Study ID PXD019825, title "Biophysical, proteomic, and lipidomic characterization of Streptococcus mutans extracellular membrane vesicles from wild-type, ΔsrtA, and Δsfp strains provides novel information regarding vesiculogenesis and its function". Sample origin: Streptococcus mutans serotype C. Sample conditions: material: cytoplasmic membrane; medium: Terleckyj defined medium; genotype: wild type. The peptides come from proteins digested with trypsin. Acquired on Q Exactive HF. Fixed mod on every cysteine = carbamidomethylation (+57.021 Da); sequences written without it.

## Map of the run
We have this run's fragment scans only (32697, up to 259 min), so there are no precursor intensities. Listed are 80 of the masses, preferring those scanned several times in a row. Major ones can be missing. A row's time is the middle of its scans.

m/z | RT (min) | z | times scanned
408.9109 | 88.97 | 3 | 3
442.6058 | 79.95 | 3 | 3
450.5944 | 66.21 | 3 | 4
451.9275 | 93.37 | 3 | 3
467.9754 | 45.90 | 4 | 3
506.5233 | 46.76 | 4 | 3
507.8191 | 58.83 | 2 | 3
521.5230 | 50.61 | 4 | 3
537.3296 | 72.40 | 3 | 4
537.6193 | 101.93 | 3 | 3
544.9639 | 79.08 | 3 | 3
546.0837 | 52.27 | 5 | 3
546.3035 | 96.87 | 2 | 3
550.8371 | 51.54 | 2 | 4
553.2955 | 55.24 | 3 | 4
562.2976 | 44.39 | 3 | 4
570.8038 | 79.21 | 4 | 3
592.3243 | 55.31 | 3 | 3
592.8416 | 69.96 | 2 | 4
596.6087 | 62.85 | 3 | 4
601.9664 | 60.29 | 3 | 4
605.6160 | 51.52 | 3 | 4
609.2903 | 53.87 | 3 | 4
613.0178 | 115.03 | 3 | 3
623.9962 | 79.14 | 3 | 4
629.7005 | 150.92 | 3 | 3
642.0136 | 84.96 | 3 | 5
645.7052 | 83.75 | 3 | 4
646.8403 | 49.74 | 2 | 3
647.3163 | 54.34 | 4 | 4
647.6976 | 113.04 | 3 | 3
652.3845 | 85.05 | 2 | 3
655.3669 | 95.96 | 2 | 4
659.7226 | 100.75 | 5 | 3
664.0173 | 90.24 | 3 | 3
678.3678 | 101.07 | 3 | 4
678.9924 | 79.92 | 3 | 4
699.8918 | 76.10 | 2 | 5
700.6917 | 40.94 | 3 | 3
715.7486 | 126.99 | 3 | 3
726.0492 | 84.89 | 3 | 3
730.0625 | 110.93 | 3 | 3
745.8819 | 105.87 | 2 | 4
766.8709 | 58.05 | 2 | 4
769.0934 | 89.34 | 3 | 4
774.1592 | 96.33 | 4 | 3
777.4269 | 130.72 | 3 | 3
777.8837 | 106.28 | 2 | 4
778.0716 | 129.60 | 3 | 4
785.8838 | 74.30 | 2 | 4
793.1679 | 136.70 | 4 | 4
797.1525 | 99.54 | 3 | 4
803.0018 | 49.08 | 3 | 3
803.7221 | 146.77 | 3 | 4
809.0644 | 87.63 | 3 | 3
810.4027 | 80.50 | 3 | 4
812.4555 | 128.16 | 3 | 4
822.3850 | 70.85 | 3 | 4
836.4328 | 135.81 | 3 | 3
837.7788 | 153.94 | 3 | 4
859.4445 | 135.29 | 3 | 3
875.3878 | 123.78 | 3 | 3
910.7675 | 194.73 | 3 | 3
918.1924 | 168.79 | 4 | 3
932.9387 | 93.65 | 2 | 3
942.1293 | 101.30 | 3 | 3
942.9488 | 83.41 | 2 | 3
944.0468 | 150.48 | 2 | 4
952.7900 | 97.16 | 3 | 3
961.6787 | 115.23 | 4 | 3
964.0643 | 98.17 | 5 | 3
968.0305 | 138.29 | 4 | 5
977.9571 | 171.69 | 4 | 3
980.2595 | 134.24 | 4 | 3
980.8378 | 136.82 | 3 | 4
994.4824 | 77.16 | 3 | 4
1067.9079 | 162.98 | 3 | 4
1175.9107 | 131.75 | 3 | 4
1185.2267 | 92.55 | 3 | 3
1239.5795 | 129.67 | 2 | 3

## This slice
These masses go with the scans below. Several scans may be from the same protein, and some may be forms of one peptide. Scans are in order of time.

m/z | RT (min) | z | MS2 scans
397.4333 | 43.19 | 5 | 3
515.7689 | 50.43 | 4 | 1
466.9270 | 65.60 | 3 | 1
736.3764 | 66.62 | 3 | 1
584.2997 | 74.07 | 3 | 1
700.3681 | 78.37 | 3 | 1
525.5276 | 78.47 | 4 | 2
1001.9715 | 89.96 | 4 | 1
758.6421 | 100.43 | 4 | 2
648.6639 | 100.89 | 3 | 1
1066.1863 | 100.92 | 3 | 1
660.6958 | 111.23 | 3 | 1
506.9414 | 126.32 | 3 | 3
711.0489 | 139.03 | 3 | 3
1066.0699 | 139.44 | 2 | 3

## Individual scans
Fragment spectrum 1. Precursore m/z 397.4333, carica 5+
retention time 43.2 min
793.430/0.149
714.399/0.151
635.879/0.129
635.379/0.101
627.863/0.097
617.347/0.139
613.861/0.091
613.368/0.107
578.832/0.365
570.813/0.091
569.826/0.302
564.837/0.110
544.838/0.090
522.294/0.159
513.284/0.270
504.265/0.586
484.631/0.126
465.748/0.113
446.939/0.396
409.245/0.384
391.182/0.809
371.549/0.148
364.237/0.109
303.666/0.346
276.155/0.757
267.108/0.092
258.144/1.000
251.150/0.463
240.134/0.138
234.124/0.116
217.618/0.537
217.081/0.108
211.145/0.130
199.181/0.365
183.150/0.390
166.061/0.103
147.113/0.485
Leading candidate: ILHEHRIEKLPLIDEK, 0.98
Fragment assignments:
147.113 → y1
183.150 → internal LP-CO
199.181 → a2
211.145 → internal LP
251.150 → internal LH
258.144 → y2-H2O
267.108 → internal HE
276.155 → y2
364.237 → b3
391.182 → y3
504.265 → y4
569.826 → b9-H2O(2+)
578.832 → b9(2+)
617.347 → y5
635.379 → b10(2+)
635.879 → b10(2+)+i
714.399 → y6

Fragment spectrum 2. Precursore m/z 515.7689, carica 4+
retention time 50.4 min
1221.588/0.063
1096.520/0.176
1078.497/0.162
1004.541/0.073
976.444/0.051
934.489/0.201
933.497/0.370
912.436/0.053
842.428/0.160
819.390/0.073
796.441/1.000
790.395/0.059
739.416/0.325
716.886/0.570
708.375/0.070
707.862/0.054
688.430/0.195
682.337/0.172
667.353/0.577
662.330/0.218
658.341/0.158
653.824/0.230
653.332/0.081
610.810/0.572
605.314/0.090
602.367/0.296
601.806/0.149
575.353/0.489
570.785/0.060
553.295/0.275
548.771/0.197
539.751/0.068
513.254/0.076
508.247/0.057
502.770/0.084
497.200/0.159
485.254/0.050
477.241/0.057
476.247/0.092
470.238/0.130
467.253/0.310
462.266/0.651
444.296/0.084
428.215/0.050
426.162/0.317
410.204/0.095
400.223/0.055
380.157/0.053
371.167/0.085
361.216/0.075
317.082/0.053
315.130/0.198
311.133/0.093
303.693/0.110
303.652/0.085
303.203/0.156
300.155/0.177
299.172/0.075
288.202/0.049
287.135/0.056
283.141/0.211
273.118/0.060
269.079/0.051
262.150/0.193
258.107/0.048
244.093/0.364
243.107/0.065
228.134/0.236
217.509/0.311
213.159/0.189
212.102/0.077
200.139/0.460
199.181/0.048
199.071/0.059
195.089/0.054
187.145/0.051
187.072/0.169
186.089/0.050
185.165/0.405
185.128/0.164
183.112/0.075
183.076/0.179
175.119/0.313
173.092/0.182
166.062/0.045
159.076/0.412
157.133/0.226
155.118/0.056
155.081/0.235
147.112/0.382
Leading candidate: EAGADAIVIDTAHGHSAGVLR, 0.99
Fragment assignments:
173.092 → a2
175.119 → y1
183.076 → b2-H2O
228.134 → internal AGV
244.093 → internal GAD
258.107 → b3
288.202 → y2
300.155 → internal DAI
311.133 → b4-H2O
315.130 → internal AGAD
426.162 → b5-H2O
444.296 → y4
467.253 → y9(2+)
497.200 → b6-H2O
502.770 → y10(2+)
553.295 → y11(2+)
601.806 → y12-H2O(2+)
602.367 → y6
610.810 → y12(2+)
658.341 → y13-H2O(2+)
667.353 → y13(2+)
708.375 → y14-NH3(2+)
716.886 → y14(2+)
739.416 → y7
796.441 → y8
933.497 → y9
1004.541 → y10

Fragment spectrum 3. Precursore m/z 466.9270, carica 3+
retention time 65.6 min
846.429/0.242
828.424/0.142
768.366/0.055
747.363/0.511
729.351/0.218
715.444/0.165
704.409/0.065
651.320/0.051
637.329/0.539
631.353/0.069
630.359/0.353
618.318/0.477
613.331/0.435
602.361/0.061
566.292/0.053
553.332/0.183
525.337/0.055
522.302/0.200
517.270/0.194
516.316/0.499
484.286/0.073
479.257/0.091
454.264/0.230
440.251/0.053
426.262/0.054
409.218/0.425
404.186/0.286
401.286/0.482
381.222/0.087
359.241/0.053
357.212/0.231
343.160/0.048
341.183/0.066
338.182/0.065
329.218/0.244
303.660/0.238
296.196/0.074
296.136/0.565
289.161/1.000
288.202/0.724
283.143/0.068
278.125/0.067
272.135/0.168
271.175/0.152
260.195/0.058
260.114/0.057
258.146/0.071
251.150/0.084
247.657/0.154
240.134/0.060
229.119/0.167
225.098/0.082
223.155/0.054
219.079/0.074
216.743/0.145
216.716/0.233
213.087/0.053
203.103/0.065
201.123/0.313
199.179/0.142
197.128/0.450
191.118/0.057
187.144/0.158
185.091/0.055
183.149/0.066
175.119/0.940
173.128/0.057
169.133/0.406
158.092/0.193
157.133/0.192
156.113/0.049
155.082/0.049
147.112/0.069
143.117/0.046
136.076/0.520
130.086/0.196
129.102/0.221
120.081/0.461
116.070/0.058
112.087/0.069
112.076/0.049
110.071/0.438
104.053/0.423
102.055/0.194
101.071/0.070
Leading candidate: ISGVPVVETLDNR, 0.90
Fragment assignments:
102.055 → immonium E
112.087 → immonium R-NH3
158.092 → y1-NH3
173.128 → a2
175.119 → y1
201.123 → b2
240.134 → b3-H2O
258.146 → b3
272.135 → y2-NH3
289.161 → y2
296.196 → internal VPV
329.218 → a4
341.183 → internal SGVP
343.160 → internal LDN
357.212 → b4
404.186 → y3
454.264 → b5
517.270 → y4
525.337 → a6
553.332 → b6
618.318 → y5
729.351 → y6-H2O
747.363 → y6
828.424 → y7-H2O
846.429 → y7
Likely interfering peptide: ASHLIDMNDIIR/3 at m/z 466.58, with y2 288.202, b3 296.136, y3 401.286, b4 409.218, b5 522.302, y5 630.359, b6 637.329, b7 768.366

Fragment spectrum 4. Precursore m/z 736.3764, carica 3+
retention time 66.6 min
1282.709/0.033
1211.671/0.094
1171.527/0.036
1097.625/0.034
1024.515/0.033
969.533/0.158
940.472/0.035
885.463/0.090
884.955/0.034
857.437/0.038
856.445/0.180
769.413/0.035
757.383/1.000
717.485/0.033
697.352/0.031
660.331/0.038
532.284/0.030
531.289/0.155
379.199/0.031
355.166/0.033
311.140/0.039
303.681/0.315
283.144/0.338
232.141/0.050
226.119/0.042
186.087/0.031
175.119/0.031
Leading candidate: YFQGSVNEANKLVPEGIEGR, 0.99
Fragment assignments:
175.119 → y1
186.087 → internal QG
232.141 → y2
283.144 → a2
311.140 → b2
379.199 → y7(2+)
531.289 → y5
660.331 → y6
757.383 → y7
856.445 → y8
884.955 → y17(2+)
940.472 → y18-NH3(2+)
969.533 → y9
1097.625 → y10
1211.671 → y11
1282.709 → y12

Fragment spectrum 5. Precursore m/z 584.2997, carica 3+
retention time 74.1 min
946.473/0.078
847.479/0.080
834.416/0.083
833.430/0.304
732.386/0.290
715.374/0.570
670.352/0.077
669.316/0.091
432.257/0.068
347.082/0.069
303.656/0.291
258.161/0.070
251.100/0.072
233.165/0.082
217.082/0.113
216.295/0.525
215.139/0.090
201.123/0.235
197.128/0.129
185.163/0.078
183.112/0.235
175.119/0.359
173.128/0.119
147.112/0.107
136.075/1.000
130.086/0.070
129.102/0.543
Leading candidate: unassigned

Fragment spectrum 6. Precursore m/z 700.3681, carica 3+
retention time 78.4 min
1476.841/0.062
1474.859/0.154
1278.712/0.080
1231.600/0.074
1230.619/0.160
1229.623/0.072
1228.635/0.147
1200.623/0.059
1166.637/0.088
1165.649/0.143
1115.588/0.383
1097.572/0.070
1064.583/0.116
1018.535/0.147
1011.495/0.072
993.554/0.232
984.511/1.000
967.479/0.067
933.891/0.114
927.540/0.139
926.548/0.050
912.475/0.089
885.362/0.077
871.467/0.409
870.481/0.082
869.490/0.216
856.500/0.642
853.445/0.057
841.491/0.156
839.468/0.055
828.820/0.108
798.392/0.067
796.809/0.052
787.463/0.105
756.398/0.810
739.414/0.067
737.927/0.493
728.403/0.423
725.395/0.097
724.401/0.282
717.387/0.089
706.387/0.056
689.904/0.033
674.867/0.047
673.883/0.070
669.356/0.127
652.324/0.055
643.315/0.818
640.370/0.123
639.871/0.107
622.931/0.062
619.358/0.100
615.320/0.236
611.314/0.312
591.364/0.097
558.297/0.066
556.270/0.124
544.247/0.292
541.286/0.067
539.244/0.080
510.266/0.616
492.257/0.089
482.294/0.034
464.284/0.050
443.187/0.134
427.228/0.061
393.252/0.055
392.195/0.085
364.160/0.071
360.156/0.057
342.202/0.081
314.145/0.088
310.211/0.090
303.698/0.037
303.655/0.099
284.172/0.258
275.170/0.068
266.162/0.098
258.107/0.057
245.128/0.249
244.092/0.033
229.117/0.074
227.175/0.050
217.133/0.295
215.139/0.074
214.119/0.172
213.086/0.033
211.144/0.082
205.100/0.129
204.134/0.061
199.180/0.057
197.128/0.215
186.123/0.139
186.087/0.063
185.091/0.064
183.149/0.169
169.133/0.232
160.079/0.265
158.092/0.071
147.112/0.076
Leading candidate: RSENGVIIDPFFLTPEHK, 0.99
Fragment assignments:
147.112 → y1
185.091 → internal DP-CO
197.128 → internal LT-H2O
199.180 → internal II-CO
213.086 → internal DP
215.139 → internal LT
217.133 → internal PF-CO
227.175 → internal II
229.117 → internal ID
244.092 → internal EN
245.128 → internal PF
266.162 → y2-H2O
284.172 → y2
342.202 → internal IID
360.156 → internal DPF
364.160 → internal PEH
392.195 → internal PFF
427.228 → y7-H2O(2+)
492.257 → y4-H2O
510.266 → y4
541.286 → b10(2+)
544.247 → b5
558.297 → y9(2+)
611.314 → y5
615.320 → a6
643.315 → b6
706.387 → y6-H2O
724.401 → y6
728.403 → a7
756.398 → b7
841.491 → a8
869.490 → b8
871.467 → y7
967.479 → b9-NH3
984.511 → b9
1018.535 → y8
1097.572 → y9-H2O
1115.588 → y9
1228.635 → b11
1230.619 → y10

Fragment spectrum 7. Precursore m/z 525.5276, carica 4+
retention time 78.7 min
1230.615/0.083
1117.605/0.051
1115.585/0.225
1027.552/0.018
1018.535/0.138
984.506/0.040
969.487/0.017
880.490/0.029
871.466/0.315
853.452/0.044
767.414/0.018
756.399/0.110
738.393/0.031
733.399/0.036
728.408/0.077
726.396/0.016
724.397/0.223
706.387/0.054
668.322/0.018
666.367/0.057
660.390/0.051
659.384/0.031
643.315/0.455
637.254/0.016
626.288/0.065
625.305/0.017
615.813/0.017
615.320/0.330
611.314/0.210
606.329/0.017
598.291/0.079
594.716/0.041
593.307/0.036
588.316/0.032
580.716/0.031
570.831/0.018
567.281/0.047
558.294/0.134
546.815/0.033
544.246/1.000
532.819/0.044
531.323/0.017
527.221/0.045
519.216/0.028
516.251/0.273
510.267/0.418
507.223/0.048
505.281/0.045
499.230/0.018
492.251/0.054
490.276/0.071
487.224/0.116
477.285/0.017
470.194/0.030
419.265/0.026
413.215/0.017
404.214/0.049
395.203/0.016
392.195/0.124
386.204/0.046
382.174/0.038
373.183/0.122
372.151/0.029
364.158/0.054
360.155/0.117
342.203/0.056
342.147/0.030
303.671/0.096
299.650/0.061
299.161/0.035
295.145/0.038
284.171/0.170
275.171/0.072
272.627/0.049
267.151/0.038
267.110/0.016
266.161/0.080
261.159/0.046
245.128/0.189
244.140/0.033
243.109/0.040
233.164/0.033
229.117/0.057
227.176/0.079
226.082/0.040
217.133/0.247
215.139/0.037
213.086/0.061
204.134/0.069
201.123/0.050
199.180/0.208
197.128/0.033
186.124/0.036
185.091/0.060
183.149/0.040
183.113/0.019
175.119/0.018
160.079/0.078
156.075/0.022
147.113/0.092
Same neutral mass as scan 6, in a different charge state and at about the same time. The peaks in common include scan 6's y4, y5, y6, y7, y8, y9, y9(2+) and y10.
Leading candidate: RSENGVIIDPFFLTPEHK, 0.99
Fragment assignments:
147.113 → y1
185.091 → internal DP-CO
197.128 → internal LT-H2O
199.180 → internal II-CO
201.123 → internal ID-CO
213.086 → internal DP
215.139 → internal LT
217.133 → internal PF-CO
227.176 → internal II
229.117 → internal ID
233.164 → internal FL-CO
244.140 → b2
245.128 → internal PF
261.159 → internal FL
266.161 → y2-H2O
267.110 → internal EH
267.151 → internal FF-CO
272.627 → b5(2+)
284.171 → y2
295.145 → internal FF
342.203 → internal IID
360.155 → internal DPF
373.183 → b3
392.195 → internal PFF
395.203 → y3-H2O
413.215 → y3
470.194 → b4-NH3
487.224 → b4
492.251 → y4-H2O
505.281 → internal PFFL
507.223 → internal DPFF
510.267 → y4
516.251 → a5
527.221 → b5-NH3
544.246 → b5
558.294 → y9(2+)
593.307 → y5-H2O
606.329 → internal PFFLT
611.314 → y5
615.320 → a6
615.813 → y10(2+)
625.305 → b6-H2O
626.288 → b6-NH3
643.315 → b6
706.387 → y6-H2O
724.397 → y6
728.408 → a7
738.393 → b7-H2O
756.399 → b7
853.452 → y7-H2O
871.466 → y7
984.506 → b9
1018.535 → y8
1115.585 → y9
1230.615 → y10

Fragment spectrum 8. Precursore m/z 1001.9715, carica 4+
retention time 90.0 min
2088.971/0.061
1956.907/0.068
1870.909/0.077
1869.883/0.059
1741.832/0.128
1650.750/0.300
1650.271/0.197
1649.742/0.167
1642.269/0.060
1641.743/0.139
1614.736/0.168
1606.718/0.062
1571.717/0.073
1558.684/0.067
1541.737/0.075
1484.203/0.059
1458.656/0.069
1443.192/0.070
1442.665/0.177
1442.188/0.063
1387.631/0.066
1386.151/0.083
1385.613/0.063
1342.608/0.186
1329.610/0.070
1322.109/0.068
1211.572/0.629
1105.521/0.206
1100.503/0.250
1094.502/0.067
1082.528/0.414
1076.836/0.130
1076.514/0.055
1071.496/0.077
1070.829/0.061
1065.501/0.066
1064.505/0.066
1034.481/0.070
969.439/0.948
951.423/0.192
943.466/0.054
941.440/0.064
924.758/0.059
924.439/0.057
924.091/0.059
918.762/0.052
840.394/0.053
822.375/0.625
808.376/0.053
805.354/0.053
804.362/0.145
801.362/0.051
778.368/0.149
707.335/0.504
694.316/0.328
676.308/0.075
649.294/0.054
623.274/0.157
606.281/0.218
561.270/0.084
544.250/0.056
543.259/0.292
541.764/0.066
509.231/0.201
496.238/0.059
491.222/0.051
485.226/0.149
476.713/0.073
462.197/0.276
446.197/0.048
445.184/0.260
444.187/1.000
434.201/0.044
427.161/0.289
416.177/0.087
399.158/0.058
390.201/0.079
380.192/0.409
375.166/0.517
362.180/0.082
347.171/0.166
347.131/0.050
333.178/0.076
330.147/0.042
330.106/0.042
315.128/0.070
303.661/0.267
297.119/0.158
Leading candidate: ELHENAQFIEMSGAGLIESHPHDVQITNEAPNYSVQ, 0.90
Fragment assignments:
297.119 → internal ENA-H2O
315.128 → internal ENA
333.178 → y3
347.171 → internal AQF
362.180 → b3-H2O
375.166 → internal PNY
380.192 → b3
390.201 → internal FIE
416.177 → internal TNEA
462.197 → internal PNYS
476.713 → b8-NH3(2+)
485.226 → b8(2+)
491.222 → b4-H2O
496.238 → y4
509.231 → b4
541.764 → b9(2+)
606.281 → b10(2+)
623.274 → b5
676.308 → b6-H2O
694.316 → b6
707.335 → y6
778.368 → y7
804.362 → b7-H2O
805.354 → b7-NH3
822.375 → b7
840.394 → y23(3+)
924.091 → b25(3+)
941.440 → a8
951.423 → b8-H2O
969.439 → b8
1064.505 → b9-H2O
1065.501 → b9-NH3
1076.514 → b29(3+)
1082.528 → b9
1211.572 → b10
1342.608 → b11
1442.188 → b26(2+)
1484.203 → b27-NH3(2+)
1614.736 → b15
1649.742 → b30(2+)

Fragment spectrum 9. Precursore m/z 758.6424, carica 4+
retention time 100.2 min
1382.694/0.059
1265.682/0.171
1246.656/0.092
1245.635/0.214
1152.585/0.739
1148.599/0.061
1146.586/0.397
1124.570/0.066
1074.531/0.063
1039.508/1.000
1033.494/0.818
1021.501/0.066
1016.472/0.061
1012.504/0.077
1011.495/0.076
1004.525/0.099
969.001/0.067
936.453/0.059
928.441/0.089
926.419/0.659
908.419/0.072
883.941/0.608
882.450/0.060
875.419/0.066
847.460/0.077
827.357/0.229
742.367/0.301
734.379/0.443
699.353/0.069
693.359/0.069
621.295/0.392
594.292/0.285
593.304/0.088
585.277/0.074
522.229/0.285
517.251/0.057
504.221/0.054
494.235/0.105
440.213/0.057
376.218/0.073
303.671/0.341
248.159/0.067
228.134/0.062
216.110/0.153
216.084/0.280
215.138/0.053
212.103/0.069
Leading candidate: KGYTFDDVLLIPAESHVLPNEVSMQTK, 0.99
Fragment assignments:
212.103 → internal PN
248.159 → y2
376.218 → y3
440.213 → internal PNEV
517.251 → y9(2+)
522.229 → internal PAESH
594.292 → y5
621.295 → internal PAESHV
693.359 → y6
827.357 → b7
875.419 → y16-NH3(2+)
883.941 → y16(2+)
908.419 → b8-H2O
926.419 → b8
936.453 → y8
1016.472 → y9-NH3
1021.501 → b9-H2O
1033.494 → y9
1039.508 → b9
1146.586 → y10
1152.585 → b10
1245.635 → y11
1265.682 → b11
1382.694 → y12

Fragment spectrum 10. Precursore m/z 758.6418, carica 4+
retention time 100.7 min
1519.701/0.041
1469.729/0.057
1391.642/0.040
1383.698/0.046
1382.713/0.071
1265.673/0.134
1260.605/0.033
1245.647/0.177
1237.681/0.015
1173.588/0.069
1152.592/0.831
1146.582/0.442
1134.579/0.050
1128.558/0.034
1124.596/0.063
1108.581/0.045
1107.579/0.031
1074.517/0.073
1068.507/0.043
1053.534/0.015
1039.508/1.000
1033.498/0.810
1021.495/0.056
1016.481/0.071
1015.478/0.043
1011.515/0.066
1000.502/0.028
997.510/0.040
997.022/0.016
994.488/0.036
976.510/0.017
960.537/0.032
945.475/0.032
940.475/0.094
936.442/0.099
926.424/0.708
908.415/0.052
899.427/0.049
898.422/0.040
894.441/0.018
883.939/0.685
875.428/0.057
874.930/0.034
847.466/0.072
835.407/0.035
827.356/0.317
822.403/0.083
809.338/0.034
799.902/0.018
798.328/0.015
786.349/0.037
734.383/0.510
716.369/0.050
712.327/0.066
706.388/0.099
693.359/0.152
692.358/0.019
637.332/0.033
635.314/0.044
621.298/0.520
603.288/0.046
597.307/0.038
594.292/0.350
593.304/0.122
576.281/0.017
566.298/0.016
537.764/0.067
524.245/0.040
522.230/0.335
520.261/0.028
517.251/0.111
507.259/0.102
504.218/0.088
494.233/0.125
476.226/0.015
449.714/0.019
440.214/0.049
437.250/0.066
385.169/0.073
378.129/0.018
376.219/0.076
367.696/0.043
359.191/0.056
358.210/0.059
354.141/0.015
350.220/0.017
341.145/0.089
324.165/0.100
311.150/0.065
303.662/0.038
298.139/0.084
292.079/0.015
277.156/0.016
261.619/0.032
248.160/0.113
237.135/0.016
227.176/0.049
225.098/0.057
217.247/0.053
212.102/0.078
Same precursor as scan 9. Shared peaks include scan 9's y6, y8, y9, y9(2+), y10, y11, y12 and y16(2+).
Leading candidate: KGYTFDDVLLIPAESHVLPNEVSMQTK, 0.99
Fragment assignments:
212.102 → internal PN
225.098 → internal SH
227.176 → internal LL
237.135 → internal HV
248.160 → y2
298.139 → internal PAE
324.165 → internal SHV
341.145 → internal PNE
350.220 → internal HVL
354.141 → internal ESH
358.210 → y3-H2O
359.191 → y3-NH3
376.219 → y3
378.129 → internal FDD
385.169 → internal PAES
437.250 → internal SHVL
440.214 → internal PNEV
507.259 → y4
517.251 → y9(2+)
520.261 → b9(2+)
522.230 → internal PAESH
576.281 → y5-H2O
594.292 → y5
597.307 → b5
621.298 → internal PAESHV
693.359 → y6
712.327 → b6
799.902 → y14(2+)
809.338 → b7-H2O
822.403 → y7
827.356 → b7
835.407 → y15(2+)
874.930 → y16-H2O(2+)
875.428 → y16-NH3(2+)
883.939 → y16(2+)
908.415 → b8-H2O
926.424 → b8
936.442 → y8
940.475 → y17(2+)
997.022 → y18(2+)
1011.515 → a9
1015.478 → y9-H2O
1021.495 → b9-H2O
1033.498 → y9
1039.508 → b9
1124.596 → a10
1128.558 → y10-H2O
1134.579 → b10-H2O
1146.582 → y10
1152.592 → b10
1237.681 → a11
1245.647 → y11
1265.673 → b11
1382.713 → y12
1383.698 → b25-H2O(2+)
1469.729 → y13

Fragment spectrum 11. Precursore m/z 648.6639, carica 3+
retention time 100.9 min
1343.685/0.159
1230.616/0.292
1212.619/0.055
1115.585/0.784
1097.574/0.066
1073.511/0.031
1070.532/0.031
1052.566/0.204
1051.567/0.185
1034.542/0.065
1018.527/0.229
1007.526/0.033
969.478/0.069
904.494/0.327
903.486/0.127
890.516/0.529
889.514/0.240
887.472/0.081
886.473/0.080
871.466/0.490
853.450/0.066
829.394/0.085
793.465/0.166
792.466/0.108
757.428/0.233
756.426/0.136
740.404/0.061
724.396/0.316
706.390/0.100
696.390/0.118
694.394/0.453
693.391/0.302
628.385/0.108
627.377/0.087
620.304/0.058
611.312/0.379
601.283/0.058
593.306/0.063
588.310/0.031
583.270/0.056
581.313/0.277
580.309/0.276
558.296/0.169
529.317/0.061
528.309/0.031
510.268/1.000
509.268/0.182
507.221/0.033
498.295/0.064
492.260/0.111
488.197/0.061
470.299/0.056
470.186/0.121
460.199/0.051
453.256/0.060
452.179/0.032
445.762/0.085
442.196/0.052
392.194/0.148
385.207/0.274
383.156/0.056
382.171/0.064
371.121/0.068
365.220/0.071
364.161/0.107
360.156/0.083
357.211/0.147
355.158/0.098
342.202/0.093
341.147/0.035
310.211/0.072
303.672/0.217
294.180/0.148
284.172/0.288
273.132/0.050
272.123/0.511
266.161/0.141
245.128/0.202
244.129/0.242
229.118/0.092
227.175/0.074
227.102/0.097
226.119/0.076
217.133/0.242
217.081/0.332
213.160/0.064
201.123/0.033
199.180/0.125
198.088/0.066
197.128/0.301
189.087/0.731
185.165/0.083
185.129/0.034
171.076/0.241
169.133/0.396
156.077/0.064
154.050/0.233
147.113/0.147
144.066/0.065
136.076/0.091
Relative to scan 7, the neutral mass is about 155.11 Da lighter. The peaks in common include scan 7's y4, y5, y6, y7, y8, y9, y9(2+) and y10. Moved by the same mass: scan 7's b6 to 488.197 (b5 here), b7 to 601.283 (b6 here), b9 to 829.394 (b8 here).
Leading candidate: SEN(deam)GVIIDPFFLTPEHK, 0.95
Fragment assignments:
147.113 → y1
189.087 → a2
217.081 → b2
266.161 → y2-H2O
272.123 → internal N(deam)GV
284.172 → y2
342.202 → internal IID
360.156 → internal DPF
364.161 → internal PEH
371.121 → b4-H2O
385.207 → internal N(deam)GVI
392.194 → internal PFF
460.199 → a5
470.186 → b5-H2O
488.197 → b5
492.260 → y4-H2O
507.221 → internal DPFF
510.268 → y4
558.296 → y9(2+)
583.270 → b6-H2O
593.306 → y5-H2O
601.283 → b6
611.312 → y5
706.390 → y6-H2O
724.396 → y6
829.394 → b8
853.450 → y7-H2O
871.466 → y7
1018.527 → y8
1073.511 → b10
1097.574 → y9-H2O
1115.585 → y9
1230.616 → y10
1343.685 → y11

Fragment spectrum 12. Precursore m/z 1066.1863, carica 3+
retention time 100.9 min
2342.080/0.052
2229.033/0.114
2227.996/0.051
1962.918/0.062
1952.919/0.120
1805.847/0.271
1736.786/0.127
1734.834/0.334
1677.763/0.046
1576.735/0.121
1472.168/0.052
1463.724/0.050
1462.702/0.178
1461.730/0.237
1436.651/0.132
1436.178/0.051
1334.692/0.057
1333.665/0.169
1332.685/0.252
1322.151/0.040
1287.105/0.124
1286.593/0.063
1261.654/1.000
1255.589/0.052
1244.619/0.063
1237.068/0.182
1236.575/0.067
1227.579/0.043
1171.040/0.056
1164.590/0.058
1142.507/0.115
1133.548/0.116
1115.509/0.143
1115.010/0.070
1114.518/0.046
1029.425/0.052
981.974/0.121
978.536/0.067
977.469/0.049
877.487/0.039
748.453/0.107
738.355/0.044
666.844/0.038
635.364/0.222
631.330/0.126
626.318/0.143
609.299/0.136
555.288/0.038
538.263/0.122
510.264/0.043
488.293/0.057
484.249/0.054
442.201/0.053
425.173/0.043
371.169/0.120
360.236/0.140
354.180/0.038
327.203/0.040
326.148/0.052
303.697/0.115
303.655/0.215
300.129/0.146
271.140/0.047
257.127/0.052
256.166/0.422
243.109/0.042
Leading candidate: ALAAGGNAVMLGSMFAGTDEAPGETEIFQGRK, 0.99
Fragment assignments:
243.109 → internal GNA
256.166 → b3
300.129 → internal AGGN
327.203 → b4
360.236 → y3
488.293 → y4
538.263 → b7-NH3
555.288 → b7
609.299 → b8-NH3
626.318 → b8
631.330 → y11(2+)
635.364 → y5
666.844 → y12(2+)
748.453 → y6
877.487 → y7
978.536 → y8
1114.518 → y21(2+)
1164.590 → y10
1171.040 → y22(2+)
1227.579 → b14-NH3
1236.575 → y23(2+)
1237.068 → y23(2+)+i
1244.619 → b14
1261.654 → y11
1332.685 → y12
1461.730 → y13
1462.702 → b16
1576.735 → y14
1734.834 → y16
1805.847 → y17
1952.919 → y18
2227.996 → y21

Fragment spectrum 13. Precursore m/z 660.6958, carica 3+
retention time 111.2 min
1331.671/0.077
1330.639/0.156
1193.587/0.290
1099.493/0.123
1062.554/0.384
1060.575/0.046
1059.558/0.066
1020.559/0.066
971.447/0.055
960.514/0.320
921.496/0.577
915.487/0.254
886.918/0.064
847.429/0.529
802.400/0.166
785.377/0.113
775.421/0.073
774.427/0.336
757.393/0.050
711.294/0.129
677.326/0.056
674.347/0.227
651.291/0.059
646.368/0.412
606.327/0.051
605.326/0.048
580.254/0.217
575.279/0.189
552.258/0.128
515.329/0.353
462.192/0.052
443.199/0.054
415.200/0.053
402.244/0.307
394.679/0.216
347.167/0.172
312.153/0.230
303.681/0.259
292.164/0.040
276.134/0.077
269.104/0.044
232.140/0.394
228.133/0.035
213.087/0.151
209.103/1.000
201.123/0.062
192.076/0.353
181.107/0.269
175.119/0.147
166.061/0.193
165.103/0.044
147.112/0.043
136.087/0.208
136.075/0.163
Leading candidate: VAYKGAAADIVFQMLGGIR, 0.90
Fragment assignments:
136.075 → immonium Y
175.119 → y1
228.133 → internal LGG
402.244 → y4
515.329 → y5
646.368 → y6
757.393 → y7-NH3
774.427 → y7
847.429 → b9
921.496 → y8
960.514 → b10
1020.559 → y9
Likely interfering peptide: AHPDVMHMFLQVLDDGR/3 at m/z 660.99, with b2 209.103, y2 232.140, y3 347.167, y4 462.192, y5 575.279, b6 651.291, y6 674.347, y7 802.400, y8 915.487, y9 1062.554, y10 1193.587

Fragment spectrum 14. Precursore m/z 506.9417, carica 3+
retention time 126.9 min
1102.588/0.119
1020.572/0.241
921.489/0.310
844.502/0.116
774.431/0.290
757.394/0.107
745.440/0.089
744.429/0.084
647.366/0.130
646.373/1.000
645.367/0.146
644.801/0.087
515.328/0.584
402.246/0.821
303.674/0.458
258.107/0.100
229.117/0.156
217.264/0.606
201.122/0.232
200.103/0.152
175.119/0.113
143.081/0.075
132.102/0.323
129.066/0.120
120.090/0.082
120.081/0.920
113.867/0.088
Against scan 13, this peptide measures about 461.26 Da lighter. The peaks in common include that scan's y1, y4, y5, y6, y7, y8 and y9.
Leading candidate: GAAADIVFQMLGGIR, 0.99
Fragment assignments:
120.081 → immonium F
129.066 → b2
143.081 → internal AA
175.119 → y1
200.103 → b3
201.122 → internal DI-CO
229.117 → internal DI
258.107 → internal AAD
402.246 → y4
515.328 → y5
646.373 → y6
757.394 → y7-NH3
774.431 → y7
921.489 → y8
1020.572 → y9

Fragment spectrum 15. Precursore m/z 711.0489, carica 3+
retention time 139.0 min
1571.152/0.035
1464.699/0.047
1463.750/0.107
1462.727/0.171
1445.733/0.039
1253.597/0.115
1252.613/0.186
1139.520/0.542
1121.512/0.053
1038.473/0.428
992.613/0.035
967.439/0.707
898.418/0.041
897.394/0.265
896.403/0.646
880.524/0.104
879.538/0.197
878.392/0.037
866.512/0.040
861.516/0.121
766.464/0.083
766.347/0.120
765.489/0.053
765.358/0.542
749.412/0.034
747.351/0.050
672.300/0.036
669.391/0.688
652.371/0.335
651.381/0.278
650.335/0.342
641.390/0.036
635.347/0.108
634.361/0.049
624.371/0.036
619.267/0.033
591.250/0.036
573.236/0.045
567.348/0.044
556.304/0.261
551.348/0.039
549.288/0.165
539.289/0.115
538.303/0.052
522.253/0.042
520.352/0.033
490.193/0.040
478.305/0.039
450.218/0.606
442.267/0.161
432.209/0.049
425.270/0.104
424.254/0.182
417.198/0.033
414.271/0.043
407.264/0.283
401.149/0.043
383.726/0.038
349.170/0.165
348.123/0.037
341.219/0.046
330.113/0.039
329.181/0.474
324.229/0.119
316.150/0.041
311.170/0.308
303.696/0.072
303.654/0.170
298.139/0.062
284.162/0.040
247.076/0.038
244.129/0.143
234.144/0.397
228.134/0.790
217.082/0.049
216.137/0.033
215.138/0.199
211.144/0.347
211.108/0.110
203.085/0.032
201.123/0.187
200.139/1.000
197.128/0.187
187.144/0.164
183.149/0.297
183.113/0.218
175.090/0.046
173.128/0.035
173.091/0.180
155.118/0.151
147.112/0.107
Leading candidate: NLTLNIPIITAAMDTVTDSK, 0.99
Fragment assignments:
147.112 → y1
173.091 → internal TA
173.128 → internal TV-CO
175.090 → y3(2+)
183.113 → internal TV-H2O
183.149 → internal IP-CO
187.144 → internal LT-CO
197.128 → internal LT-H2O
200.139 → a2
201.123 → internal TV
203.085 → internal AM
211.108 → b2-NH3
211.144 → internal IP
215.138 → internal LT
216.137 → y2-H2O
217.082 → internal DT
228.134 → b2
234.144 → y2
244.129 → internal TAA
247.076 → internal MD
298.139 → internal DTV-H2O
311.170 → b3-H2O
316.150 → internal DTV
324.229 → internal IPI
329.181 → b3
330.113 → internal MDT-H2O
341.219 → internal LNI
348.123 → internal MDT
349.170 → y3
414.271 → a4
417.198 → internal DTVT
424.254 → b4-H2O
432.209 → y4-H2O
442.267 → b4
450.218 → y4
538.303 → b5-H2O
549.288 → y5
556.304 → b5
567.348 → internal PIITAA
650.335 → y6
651.381 → b6-H2O
652.371 → b6-NH3
669.391 → b6
747.351 → y7-H2O
749.412 → b7-NH3
765.358 → y7
861.516 → b8-H2O
878.392 → y8-H2O
879.538 → b8
896.403 → y8
967.439 → y9
992.613 → b9
1038.473 → y10
1121.512 → y11-H2O
1139.520 → y11
1252.613 → y12
1462.727 → y14

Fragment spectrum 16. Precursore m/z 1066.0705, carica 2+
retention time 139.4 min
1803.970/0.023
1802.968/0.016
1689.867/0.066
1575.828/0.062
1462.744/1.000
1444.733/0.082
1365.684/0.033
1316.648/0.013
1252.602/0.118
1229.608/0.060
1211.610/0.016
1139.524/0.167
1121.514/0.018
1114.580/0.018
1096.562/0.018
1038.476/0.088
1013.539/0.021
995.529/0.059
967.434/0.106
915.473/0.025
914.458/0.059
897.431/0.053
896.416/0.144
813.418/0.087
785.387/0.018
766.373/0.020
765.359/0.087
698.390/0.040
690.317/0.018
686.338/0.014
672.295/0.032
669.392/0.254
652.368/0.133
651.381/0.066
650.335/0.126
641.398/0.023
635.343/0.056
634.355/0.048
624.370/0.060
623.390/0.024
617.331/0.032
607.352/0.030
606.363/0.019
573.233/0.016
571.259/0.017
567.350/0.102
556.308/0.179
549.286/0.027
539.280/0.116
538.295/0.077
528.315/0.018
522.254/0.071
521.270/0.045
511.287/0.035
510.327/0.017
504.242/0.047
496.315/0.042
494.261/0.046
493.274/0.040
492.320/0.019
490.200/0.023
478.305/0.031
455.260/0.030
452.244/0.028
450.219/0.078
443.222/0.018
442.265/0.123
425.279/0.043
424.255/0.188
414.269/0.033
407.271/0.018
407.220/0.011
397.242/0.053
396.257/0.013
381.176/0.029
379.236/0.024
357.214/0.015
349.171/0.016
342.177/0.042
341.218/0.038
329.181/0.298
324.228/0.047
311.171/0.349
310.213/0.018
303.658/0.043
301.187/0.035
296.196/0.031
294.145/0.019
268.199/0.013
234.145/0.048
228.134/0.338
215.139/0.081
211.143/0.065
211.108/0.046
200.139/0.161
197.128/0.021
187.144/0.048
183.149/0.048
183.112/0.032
Same neutral mass as scan 15, at another charge and at about the same time. The peaks in common include that scan's y5, y6, y7, y9, y10, y11, y12 and y14.
Leading candidate: NLTLNIPIITAAMDTVTDSK, 0.99
Fragment assignments:
183.149 → internal IP-CO
187.144 → internal LT-CO
197.128 → internal LT-H2O
200.139 → a2
211.108 → b2-NH3
211.143 → internal IP
215.139 → internal LT
228.134 → b2
234.145 → y2
301.187 → a3
311.171 → b3-H2O
324.228 → internal IPI
329.181 → b3
341.218 → internal LNI
349.171 → y3
357.214 → internal ITAA
414.269 → a4
424.255 → b4-H2O
442.265 → b4
450.219 → y4
496.315 → internal PIITA
528.315 → a5
538.295 → b5-H2O
539.280 → b5-NH3
549.286 → y5
556.308 → b5
567.350 → internal PIITAA
641.398 → a6
650.335 → y6
651.381 → b6-H2O
652.368 → b6-NH3
669.392 → b6
765.359 → y7
967.434 → y9
1038.476 → y10
1121.514 → y11-H2O
1139.524 → y11
1252.602 → y12
1365.684 → y13
1444.733 → y14-H2O
1462.744 → y14
1575.828 → y15
1689.867 → y16
1802.968 → y17
1803.970 → y17+i

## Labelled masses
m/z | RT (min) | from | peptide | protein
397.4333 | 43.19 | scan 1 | ILHEHRIEKLPLIDEK | guaB
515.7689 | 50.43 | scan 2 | EAGADAIVIDTAHGHSAGVLR | guaB
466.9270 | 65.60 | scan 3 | ISGVPVVETLDNR | guaB
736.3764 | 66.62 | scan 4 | YFQGSVNEANKLVPEGIEGR | guaB
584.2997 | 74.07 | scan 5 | not assigned | -
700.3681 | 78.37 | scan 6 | RSENGVIIDPFFLTPEHK | guaB
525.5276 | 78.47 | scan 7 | RSENGVIIDPFFLTPEHK | guaB
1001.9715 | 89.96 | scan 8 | ELHENAQFIEMSGAGLIESHPHDVQITNEAPNYSVQ | guaB
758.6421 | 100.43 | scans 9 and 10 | KGYTFDDVLLIPAESHVLPNEVSMQTK | guaB
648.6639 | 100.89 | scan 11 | SEN(deam)GVIIDPFFLTPEHK | guaB
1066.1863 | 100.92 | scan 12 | ALAAGGNAVMLGSMFAGTDEAPGETEIFQGRK | guaB
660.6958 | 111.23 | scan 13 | VAYKGAAADIVFQMLGGIR | guaB
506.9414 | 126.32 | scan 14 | GAAADIVFQMLGGIR | guaB
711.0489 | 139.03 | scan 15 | NLTLNIPIITAAMDTVTDSK | guaB
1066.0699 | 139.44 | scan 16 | NLTLNIPIITAAMDTVTDSK | guaB

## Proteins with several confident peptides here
- Scans 1, 2, 3, 4, 6, 7, 8, 9, 10, 11, 12, 13, 14, 15 and 16: 12 peptides of Inosine-5'-monophosphate dehydrogenase (guaB, A0AAX1K1D5). These scans cover residues 11-37, 41-60, 92-109, 122-134, 179-194, 244-264, 355-386, 407-445 and 458-493 of its 493 residues.